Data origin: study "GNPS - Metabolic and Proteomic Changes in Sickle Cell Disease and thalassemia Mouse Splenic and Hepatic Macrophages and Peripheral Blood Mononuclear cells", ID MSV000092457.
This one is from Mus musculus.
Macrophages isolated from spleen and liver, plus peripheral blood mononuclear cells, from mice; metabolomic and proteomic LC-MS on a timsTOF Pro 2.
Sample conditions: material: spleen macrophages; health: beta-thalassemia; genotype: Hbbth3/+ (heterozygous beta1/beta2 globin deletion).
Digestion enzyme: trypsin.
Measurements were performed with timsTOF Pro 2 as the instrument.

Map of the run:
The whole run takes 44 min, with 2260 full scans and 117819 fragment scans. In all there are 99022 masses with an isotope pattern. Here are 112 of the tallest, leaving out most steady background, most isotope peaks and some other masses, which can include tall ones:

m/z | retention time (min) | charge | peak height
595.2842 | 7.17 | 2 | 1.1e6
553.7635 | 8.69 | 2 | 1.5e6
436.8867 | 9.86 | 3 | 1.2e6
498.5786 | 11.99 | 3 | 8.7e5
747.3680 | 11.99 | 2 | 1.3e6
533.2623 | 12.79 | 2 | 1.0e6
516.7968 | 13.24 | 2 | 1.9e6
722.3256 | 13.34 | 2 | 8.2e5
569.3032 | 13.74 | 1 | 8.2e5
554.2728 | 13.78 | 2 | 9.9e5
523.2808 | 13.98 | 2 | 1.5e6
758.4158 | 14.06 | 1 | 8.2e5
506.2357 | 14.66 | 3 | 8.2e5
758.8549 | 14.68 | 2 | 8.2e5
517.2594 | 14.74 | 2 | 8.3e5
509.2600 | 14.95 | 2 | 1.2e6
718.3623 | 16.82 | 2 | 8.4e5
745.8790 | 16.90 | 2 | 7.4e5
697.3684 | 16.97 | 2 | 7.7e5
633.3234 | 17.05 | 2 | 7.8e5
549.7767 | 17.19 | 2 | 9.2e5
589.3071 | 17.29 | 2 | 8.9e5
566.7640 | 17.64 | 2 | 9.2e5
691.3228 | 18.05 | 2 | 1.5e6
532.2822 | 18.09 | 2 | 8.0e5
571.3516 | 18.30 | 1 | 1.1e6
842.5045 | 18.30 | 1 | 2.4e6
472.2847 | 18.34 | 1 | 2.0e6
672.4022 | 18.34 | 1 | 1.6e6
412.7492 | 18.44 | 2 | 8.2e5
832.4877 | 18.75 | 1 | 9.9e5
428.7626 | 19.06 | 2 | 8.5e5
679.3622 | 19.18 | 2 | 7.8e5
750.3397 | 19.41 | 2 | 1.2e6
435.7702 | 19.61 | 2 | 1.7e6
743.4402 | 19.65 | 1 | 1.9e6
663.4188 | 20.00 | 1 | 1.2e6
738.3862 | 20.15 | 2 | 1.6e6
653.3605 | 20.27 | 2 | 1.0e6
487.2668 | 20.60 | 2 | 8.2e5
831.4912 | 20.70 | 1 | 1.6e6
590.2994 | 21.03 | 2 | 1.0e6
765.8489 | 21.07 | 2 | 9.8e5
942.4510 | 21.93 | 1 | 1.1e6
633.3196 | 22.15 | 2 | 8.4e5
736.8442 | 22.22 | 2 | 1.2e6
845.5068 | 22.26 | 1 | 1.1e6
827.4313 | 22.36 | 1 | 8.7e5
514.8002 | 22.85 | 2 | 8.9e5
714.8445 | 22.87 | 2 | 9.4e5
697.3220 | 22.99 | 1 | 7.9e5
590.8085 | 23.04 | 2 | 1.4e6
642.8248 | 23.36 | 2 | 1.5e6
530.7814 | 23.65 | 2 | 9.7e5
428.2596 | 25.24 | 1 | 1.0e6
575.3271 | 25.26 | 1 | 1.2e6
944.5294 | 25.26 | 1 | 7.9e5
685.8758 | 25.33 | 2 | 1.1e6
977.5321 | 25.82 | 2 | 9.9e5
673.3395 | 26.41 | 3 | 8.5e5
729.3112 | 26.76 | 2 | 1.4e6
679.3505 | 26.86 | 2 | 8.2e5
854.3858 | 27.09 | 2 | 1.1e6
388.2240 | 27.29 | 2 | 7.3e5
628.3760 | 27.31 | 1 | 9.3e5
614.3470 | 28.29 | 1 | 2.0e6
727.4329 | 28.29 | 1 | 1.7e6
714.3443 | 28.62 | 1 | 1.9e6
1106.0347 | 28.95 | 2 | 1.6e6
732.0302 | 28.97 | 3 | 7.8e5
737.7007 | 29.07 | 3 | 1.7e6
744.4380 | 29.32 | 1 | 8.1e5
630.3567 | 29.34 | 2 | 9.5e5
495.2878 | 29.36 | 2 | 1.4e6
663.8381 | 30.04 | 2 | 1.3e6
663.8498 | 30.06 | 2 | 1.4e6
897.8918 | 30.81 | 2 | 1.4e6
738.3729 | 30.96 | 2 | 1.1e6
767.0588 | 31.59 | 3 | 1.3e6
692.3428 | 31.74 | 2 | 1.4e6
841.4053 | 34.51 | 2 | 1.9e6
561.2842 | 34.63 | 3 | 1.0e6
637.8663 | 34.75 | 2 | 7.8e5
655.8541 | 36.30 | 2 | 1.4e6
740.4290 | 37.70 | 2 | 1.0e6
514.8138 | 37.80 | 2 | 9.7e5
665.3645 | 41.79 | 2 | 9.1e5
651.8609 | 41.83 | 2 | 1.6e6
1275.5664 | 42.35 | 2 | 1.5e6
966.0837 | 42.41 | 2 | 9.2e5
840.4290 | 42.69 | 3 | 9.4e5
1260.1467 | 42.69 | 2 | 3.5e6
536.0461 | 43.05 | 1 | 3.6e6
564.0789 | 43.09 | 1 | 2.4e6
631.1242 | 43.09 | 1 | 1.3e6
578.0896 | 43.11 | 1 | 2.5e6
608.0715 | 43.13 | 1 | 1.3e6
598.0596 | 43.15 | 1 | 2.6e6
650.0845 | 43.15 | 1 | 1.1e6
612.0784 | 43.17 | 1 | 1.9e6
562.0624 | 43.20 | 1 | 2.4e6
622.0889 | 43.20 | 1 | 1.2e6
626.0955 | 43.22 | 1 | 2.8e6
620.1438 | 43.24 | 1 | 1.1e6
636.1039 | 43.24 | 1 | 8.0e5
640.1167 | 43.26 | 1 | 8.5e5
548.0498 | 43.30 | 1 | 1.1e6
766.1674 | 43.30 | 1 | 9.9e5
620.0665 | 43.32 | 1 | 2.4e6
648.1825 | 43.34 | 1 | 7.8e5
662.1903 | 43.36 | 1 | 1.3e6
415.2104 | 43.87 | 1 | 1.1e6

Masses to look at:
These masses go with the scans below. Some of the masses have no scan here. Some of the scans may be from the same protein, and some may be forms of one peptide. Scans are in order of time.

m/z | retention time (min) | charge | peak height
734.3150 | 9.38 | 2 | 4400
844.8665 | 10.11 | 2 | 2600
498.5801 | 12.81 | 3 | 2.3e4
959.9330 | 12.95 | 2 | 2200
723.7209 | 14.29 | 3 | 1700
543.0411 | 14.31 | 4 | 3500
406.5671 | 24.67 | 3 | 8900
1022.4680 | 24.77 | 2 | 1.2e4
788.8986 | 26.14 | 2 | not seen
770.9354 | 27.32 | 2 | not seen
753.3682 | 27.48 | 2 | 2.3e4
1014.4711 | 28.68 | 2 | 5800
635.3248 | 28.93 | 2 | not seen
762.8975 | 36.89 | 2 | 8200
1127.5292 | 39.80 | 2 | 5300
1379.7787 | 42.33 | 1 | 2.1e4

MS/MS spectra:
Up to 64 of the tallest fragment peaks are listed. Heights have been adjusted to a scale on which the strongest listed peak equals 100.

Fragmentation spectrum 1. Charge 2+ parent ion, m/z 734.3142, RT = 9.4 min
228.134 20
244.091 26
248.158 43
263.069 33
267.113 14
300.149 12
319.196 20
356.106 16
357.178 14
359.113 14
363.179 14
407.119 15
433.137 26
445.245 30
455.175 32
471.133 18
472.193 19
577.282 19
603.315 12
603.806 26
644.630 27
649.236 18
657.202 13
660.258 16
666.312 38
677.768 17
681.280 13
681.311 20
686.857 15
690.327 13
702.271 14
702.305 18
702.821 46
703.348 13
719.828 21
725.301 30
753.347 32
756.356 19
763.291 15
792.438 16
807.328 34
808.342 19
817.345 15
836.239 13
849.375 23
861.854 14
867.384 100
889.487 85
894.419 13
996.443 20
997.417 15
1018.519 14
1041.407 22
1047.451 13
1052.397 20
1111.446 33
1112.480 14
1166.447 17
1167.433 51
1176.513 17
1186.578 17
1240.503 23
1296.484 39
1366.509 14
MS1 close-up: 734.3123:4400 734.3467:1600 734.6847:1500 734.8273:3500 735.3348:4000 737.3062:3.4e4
Candidate: LNEDENSAEM[+15.9949]ATK, 0.99
Protein: Sialoadhesin (Siglec1, Q62230)
Interpreted peaks:
mz,ion
228.134,b2
248.158,y2
319.196,y3
357.178,b3
455.175,b4-NH3
666.312,y6
677.768,y12^2
725.301,precursor-H2O^2
753.347,y7
849.375,y8-H2O
867.384,y8
996.443,y9
1047.451,y10-CH4SO
1111.446,y10
1240.503,y11

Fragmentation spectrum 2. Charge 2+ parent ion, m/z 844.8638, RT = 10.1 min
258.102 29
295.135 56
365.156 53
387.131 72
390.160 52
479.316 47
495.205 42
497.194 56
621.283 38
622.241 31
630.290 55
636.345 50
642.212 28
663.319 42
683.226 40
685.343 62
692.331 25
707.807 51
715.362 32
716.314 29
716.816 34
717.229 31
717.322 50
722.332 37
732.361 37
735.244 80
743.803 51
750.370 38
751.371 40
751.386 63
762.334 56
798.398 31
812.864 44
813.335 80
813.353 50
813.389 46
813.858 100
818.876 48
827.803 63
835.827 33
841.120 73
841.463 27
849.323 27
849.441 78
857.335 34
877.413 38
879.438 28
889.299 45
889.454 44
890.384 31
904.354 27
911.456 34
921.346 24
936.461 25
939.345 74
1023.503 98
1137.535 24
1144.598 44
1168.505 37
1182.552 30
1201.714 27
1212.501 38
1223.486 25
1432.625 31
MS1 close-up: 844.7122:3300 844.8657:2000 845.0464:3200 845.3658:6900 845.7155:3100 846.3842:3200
Candidate: EQM[+15.9949]M[+15.9949]NSSVSSGSGSLR, 0.90
Protein: Disks large homolog 1 (Dlg1, Q811D0)
Interpreted peaks:
mz,ion
387.131,b3-H2O
707.807,y14-NH3^2
716.314,y14^2
716.816,y14^2 13C
717.322,y14^2 13C2
732.361,y8-H2O
735.244,b6-H2O
750.370,y8
812.864,precursor-CH4SO^2
849.441,y9
921.346,b8-H2O
936.461,y10
939.345,b8
1023.503,y11
1137.535,y12

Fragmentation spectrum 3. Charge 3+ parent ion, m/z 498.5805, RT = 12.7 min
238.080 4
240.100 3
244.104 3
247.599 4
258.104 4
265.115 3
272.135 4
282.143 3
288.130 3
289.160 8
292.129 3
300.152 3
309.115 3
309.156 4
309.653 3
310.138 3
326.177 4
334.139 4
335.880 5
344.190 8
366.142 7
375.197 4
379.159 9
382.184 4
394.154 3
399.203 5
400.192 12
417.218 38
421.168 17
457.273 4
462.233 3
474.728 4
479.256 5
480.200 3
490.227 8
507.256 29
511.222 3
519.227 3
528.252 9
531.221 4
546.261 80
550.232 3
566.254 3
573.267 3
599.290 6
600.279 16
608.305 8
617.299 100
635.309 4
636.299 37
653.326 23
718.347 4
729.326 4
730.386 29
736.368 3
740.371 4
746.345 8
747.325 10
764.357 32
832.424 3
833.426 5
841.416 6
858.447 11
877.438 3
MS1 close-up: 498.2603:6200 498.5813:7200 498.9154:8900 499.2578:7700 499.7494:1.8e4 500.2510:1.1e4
Candidate: GSKMSC[+57.0215]LLAEQNR, 0.90
Protein: Protein strawberry notch homolog 2 (Sbno2, Q7TNB8)
Interpreted peaks:
mz,ion
272.135,y2-NH3
289.160,y2
300.152,y5-H2O^2
309.156,y5^2
400.192,y3-NH3
417.218,y3
474.728,b9^2
528.252,y4-H2O
546.261,y4
599.290,y5-H2O
600.279,y5-NH3
617.299,y5
730.386,y6
746.345,b7-H2O
747.325,b7-NH3
764.357,b7
877.438,b8

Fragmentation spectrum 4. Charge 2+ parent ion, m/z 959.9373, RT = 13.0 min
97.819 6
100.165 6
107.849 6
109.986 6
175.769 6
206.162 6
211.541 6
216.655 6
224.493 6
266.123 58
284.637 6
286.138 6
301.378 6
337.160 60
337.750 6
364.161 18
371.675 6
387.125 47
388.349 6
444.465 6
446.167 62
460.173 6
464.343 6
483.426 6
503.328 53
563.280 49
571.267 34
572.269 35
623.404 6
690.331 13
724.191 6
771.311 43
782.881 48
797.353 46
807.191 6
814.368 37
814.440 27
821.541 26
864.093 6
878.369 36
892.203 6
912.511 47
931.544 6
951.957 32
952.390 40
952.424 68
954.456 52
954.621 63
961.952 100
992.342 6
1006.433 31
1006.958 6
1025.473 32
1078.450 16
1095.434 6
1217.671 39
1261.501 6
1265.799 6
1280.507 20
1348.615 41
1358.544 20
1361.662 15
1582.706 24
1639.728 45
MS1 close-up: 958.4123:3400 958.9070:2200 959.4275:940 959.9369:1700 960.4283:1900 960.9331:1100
Candidate: AHAGAYFC[+57.0215]QVHDTQGTR, 0.80; else AAHGAYFC[+57.0215]QVHDTQGTR, 0.05
The peaks leave doubt about the order of one residue pair.
Protein: Sialoadhesin (Siglec1, Q62230), if the peptide is right
Interpreted peaks for the leading candidate:
mz,ion
266.123,internal HAG
337.160,b4
571.267,b6
797.353,y7-NH3
814.368,y7
878.369,b8
1006.433,b9
1348.615,y11
1582.706,y13
1639.728,y14

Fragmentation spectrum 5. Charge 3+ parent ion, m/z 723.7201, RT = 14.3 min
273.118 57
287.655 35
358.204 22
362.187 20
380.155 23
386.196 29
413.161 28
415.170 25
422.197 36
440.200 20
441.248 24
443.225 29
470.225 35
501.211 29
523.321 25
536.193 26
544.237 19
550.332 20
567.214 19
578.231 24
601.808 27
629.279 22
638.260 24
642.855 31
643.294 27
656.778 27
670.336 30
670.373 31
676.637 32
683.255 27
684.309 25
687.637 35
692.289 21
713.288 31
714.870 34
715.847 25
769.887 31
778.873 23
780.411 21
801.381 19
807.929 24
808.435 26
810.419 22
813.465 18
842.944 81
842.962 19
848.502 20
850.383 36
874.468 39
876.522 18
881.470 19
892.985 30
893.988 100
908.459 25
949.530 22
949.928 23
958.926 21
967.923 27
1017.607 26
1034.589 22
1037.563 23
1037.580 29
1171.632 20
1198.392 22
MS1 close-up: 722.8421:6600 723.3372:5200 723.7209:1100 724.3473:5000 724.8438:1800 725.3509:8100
Candidate: GSQLVASNQLHDAPTKPHIR, 0.90
Protein: Sialoadhesin (Siglec1, Q62230)
Interpreted peaks:
mz,ion
273.118,b3
358.204,a4
386.196,b4
642.855,y11^2
842.944,y15^2
848.502,y7
1034.589,y9
1171.632,y10

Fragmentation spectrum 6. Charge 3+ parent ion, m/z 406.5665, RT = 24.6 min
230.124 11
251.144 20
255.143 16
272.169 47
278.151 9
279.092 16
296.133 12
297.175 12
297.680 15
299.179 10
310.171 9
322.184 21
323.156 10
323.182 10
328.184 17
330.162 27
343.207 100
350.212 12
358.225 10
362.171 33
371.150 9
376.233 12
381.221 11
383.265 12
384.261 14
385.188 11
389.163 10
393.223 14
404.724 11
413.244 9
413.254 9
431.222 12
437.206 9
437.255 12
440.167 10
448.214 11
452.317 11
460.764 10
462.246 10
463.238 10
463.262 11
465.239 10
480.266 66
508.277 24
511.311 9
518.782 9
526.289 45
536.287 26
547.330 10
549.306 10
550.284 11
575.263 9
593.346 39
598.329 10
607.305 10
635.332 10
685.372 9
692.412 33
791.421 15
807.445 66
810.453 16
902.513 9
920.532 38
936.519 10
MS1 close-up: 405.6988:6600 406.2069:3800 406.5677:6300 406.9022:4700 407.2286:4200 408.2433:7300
Candidate: PVTLDVLHAPR, 0.99
Protein: Sialoadhesin (Siglec1, Q62230)
Interpreted peaks:
mz,ion
255.143,y2-NH3
272.169,y2
297.175,y5^2
322.184,internal LHA
328.184,internal LDV
330.162,internal TLD
343.207,y3
460.764,y8^2
463.238,y4-NH3
465.239,internal DVLH
480.266,y4
508.277,b5-H2O
526.289,b5
593.346,y5
692.412,y6
807.445,y7
902.513,y8-H2O
920.532,y8

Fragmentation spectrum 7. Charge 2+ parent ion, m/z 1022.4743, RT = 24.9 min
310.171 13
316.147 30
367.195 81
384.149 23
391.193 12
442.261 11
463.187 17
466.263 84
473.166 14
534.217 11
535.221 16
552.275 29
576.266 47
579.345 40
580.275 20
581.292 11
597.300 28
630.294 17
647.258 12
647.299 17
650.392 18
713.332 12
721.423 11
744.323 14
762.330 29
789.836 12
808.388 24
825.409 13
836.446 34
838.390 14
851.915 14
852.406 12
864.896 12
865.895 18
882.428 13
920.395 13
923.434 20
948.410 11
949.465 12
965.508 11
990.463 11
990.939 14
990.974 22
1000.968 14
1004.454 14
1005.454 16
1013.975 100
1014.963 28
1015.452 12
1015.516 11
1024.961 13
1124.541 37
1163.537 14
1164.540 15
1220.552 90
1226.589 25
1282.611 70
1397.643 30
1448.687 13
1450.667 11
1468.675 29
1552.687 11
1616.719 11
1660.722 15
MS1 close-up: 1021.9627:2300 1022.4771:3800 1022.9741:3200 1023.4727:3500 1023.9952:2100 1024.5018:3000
Candidate: IDSLM[+15.9949]ADGTC[+57.0215]QDAAIVGYK, 0.99
Protein: Profilin-1 (Pfn1, P62962)
Interpreted peaks:
mz,ion
310.171,y2
316.147,b3
367.195,y3
466.263,y4
576.266,b5
579.345,y5
647.299,b6
650.392,y6
721.423,y7
744.323,b7-H2O
762.330,b7
836.446,y8
864.896,y16^2
920.395,b9
990.463,precursor-CH4SO^2
990.974,precursor-CH4SO^2 13C
1013.975,precursor-NH3^2
1124.541,y10
1282.611,y12
1397.643,y13
1450.667,y14-H2O
1468.675,y14
1660.722,b16-NH3

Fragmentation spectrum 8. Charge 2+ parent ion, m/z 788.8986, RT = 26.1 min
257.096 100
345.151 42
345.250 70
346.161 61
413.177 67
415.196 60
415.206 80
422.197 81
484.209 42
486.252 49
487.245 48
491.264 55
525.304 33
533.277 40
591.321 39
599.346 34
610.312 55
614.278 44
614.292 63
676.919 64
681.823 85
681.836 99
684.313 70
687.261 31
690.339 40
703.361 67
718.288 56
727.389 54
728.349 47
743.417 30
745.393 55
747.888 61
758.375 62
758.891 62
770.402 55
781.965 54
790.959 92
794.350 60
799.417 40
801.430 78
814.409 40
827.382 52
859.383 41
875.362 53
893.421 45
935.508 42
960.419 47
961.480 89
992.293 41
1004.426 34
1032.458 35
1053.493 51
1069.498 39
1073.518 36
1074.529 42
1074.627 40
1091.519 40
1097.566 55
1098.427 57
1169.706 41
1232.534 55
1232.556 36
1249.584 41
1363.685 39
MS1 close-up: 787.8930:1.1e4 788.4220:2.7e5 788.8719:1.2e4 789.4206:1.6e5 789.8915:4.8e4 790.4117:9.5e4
Candidate: TLLC[+57.0215]QFSLGAHSSR, 0.90
Protein: Sialoadhesin (Siglec1, Q62230)
Interpreted peaks:
mz,ion
614.292,y6
681.836,y12^2
727.389,y7
814.409,y8
961.480,y9
1074.529,b10-NH3
1232.556,y11-NH3
1249.584,y11

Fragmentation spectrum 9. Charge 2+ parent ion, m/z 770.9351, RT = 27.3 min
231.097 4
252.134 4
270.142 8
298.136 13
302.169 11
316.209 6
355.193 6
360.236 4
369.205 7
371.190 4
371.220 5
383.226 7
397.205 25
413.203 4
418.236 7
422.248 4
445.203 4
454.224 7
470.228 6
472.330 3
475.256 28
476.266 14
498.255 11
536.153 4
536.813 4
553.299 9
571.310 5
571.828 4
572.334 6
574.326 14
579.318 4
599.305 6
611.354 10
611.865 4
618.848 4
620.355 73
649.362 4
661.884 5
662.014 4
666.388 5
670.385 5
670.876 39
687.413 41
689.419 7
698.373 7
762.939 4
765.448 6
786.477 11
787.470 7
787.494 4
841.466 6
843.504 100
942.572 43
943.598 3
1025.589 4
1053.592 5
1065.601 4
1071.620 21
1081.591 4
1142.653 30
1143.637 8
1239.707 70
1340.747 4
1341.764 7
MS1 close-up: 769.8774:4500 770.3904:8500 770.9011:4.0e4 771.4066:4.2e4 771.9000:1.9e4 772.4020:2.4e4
Candidate: SITPAEVGVLVGKDR, 0.99
Protein: Profilin-1 (Pfn1, P62962)
Interpreted peaks:
mz,ion
252.134,internal TPA-H2O
270.142,internal TPA
298.136,internal PAE
302.169,b3
383.226,internal ITPA
397.205,internal PAEV
418.236,y3
422.248,y8^2
475.256,y4
553.299,internal PAEVGV
571.310,a6
571.828,y11^2
574.326,y5
599.305,b6
611.354,y12-H2O^2
620.355,y12^2
661.884,y13-H2O^2
670.385,y6-NH3
670.876,y13^2
687.413,y6
698.373,b7
786.477,y7
843.504,y8
942.572,y9
1053.592,y10-H2O
1071.620,y10
1142.653,y11
1239.707,y12
1340.747,y13

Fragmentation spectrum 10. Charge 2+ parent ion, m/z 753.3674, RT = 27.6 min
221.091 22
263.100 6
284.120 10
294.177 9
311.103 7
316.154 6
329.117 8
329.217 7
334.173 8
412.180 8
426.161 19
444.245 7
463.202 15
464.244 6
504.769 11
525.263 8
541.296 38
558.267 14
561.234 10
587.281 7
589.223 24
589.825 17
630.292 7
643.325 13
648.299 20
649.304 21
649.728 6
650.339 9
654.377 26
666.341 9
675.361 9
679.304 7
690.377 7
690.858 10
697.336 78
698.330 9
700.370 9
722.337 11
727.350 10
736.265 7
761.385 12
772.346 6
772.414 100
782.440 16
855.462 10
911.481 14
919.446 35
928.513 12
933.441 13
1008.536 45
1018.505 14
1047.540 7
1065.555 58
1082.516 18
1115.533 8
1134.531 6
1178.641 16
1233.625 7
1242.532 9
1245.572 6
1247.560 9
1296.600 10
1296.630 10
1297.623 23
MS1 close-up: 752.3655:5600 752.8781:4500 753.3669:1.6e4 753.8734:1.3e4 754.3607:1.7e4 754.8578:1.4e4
Candidate: GYLGPEQLP[+15.9949]DC[+57.0215]LK, 0.35
Protein: Malate dehydrogenase, mitochondrial (Mdh2, P08249), if the peptide is right
Interpreted peaks:
mz,ion
221.091,b2
334.173,b3
558.267,y9^2
630.292,y5-H2O
643.325,y11^2
648.299,y5
727.350,b7-H2O
761.385,y6
1018.505,y8
1115.533,y9

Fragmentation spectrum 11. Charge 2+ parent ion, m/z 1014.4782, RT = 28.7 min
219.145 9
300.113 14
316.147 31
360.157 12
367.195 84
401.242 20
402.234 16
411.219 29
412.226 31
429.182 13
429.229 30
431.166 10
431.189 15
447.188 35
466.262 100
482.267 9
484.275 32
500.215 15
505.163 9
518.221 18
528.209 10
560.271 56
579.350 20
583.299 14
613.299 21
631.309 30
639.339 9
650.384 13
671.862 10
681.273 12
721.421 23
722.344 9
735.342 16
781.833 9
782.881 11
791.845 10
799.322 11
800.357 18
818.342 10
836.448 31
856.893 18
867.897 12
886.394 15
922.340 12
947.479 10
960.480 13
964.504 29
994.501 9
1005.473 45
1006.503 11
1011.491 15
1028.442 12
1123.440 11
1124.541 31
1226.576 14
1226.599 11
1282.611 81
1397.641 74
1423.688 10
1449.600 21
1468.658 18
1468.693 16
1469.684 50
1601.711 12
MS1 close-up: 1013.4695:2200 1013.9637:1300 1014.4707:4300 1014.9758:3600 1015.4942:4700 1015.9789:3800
Relative to scan 7, this peptide measures about 15.99 Da lighter. Shared peaks include scan 7's y5, y6, y7, y8, y10, y12, y13 and y14. Shifted by that mass, divided by the ion's charge: that scan's b5 to 560.271, b6 to 631.309, y16^2 to 856.893.
Candidate: IDSLMADGTC[+57.0215]QDAAIVGYK, 0.99
Protein: Profilin-1 (Pfn1, P62962)
Interpreted peaks:
mz,ion
316.147,b3
367.195,y3
411.219,b4-H2O
429.229,b4
447.188,internal DSLM
466.262,y4
560.271,b5
579.350,y5
613.299,y11^2
631.309,b6
650.384,y6
721.421,y7
791.845,y15-NH3^2
800.357,y15^2
836.448,y8
856.893,y16^2
886.394,b9-H2O
947.479,y9-NH3
964.504,y9
1005.473,precursor-H2O^2
1124.541,y10
1282.611,y12
1397.641,y13
1449.600,b14
1468.658,y14

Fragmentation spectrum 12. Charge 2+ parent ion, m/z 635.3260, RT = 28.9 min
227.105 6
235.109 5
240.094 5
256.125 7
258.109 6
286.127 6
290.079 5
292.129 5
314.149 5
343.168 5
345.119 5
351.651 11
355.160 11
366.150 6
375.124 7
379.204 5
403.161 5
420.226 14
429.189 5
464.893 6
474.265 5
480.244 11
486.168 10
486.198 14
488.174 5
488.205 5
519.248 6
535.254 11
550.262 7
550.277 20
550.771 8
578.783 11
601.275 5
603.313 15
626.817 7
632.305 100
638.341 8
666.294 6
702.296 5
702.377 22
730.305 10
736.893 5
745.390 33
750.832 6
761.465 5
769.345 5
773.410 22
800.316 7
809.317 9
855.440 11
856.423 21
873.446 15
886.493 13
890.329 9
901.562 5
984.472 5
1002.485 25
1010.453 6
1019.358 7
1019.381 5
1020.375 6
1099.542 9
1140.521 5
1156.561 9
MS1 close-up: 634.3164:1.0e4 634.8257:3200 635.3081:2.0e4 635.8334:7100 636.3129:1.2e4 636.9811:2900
Candidate: LGPEQLPDC[+57.0215]LK, 0.99
Protein: Malate dehydrogenase, mitochondrial (Mdh2, P08249)
Interpreted peaks:
mz,ion
258.109,internal EQ
355.160,internal PEQ
420.226,y3
486.198,internal LPDC[+57.0215]
535.254,y4
550.277,y9^2
578.783,y10^2
626.817,precursor-NH3^2
632.305,y5
638.341,b6
745.390,y6
855.440,y7-H2O
856.423,y7-NH3
873.446,y7
984.472,y8-H2O
1002.485,y8
1010.453,b9
1099.542,y9
1156.561,y10

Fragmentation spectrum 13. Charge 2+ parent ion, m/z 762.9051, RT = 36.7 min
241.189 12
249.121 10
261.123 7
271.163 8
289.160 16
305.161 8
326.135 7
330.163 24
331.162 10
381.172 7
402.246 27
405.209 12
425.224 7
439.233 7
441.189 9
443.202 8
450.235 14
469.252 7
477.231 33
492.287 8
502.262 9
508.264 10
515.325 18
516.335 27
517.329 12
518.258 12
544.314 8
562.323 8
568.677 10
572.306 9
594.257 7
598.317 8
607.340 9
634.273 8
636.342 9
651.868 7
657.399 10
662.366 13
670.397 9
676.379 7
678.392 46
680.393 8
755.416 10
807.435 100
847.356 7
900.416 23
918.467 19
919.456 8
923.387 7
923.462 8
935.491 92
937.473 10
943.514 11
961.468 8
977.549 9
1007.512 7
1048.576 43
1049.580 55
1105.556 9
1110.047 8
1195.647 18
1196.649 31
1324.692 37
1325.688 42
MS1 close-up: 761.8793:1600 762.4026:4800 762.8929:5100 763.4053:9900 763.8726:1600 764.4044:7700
Candidate: TVEFLQEYIINR, 0.99
Protein: A-kinase anchor protein 8 (Akap8, Q9DBR0)
Interpreted peaks:
mz,ion
289.160,y2
330.163,b3
402.246,y3
477.231,b4
515.325,y4
518.258,internal EFLQ
572.306,b5-H2O
598.317,y9^2
678.392,y5
807.435,y6
918.467,y7-NH3
935.491,y7
1048.576,y8
1049.580,y8 13C
1105.556,b9-H2O
1195.647,y9
1324.692,y10
1325.688,y10 13C

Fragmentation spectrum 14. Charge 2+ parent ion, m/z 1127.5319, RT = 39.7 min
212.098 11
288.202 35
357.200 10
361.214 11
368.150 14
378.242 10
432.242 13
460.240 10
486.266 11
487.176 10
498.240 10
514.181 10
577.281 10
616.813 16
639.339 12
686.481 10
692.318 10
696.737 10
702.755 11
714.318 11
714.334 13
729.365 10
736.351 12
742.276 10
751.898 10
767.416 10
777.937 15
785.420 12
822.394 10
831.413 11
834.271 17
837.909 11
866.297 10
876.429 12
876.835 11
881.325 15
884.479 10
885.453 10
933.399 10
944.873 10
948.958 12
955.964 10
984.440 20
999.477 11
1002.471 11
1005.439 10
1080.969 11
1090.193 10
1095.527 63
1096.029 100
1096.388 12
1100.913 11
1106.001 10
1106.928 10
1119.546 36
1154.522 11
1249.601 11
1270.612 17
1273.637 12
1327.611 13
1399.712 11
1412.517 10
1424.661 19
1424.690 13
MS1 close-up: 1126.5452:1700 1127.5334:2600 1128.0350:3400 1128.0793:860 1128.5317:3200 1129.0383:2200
Candidate: C[+39.9949]SVIRDSLLQDGEFTM[+15.9949]DLR, 0.35
Protein: Profilin-1 (Pfn1, P62962), if the peptide is right
Interpreted peaks:
mz,ion
288.202,y2
486.266,y4-CH4SO
714.318,b6
984.440,y8
1095.527,precursor-CH4SO^2
1096.029,precursor-CH4SO^2 13C
1270.612,b11
1327.611,b12

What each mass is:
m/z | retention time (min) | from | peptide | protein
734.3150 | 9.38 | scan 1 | LNEDENSAEM[+15.9949]ATK | Siglec1
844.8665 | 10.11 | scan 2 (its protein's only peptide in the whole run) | EQM[+15.9949]M[+15.9949]NSSVSSGSGSLR | Dlg1 (rests on one peptide)
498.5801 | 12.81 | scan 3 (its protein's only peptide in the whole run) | GSKMSC[+57.0215]LLAEQNR | Sbno2 (rests on one peptide)
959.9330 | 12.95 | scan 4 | AHAGAYFC[+57.0215]QVHDTQGTR (uncertain) | Siglec1, if the peptide is right
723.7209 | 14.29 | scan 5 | GSQLVASNQLHDAPTKPHIR | Siglec1
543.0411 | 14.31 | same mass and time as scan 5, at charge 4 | GSQLVASNQLHDAPTKPHIR | Siglec1
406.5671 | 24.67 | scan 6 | PVTLDVLHAPR | Siglec1
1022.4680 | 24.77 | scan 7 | IDSLM[+15.9949]ADGTC[+57.0215]QDAAIVGYK | Pfn1
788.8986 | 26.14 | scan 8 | TLLC[+57.0215]QFSLGAHSSR | Siglec1
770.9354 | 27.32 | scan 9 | SITPAEVGVLVGKDR | Pfn1
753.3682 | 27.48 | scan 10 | GYLGPEQLP[+15.9949]DC[+57.0215]LK (only a guess) | Mdh2, if the peptide is right
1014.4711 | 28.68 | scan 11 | IDSLMADGTC[+57.0215]QDAAIVGYK | Pfn1
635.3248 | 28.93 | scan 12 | LGPEQLPDC[+57.0215]LK | Mdh2
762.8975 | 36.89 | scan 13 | TVEFLQEYIINR | Akap8
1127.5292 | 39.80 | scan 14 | C[+39.9949]SVIRDSLLQDGEFTM[+15.9949]DLR (only a guess) | Pfn1, if the peptide is right
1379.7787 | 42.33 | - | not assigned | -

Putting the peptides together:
- Scans 1, 5, 6 and 8: 4 peptides of Sialoadhesin (Siglec1, Q62230). These scans cover residues 215-228, 1159-1169, 1567-1586 and 1671-1683 of its 1695 residues. Scan 4 may belong here too.
- Scans 7, 9 and 11: 2 peptides of Profilin-1 (Pfn1, P62962). These scans cover residues 8-26 and 42-56 of its 140 residues. Scan 14 may belong here too.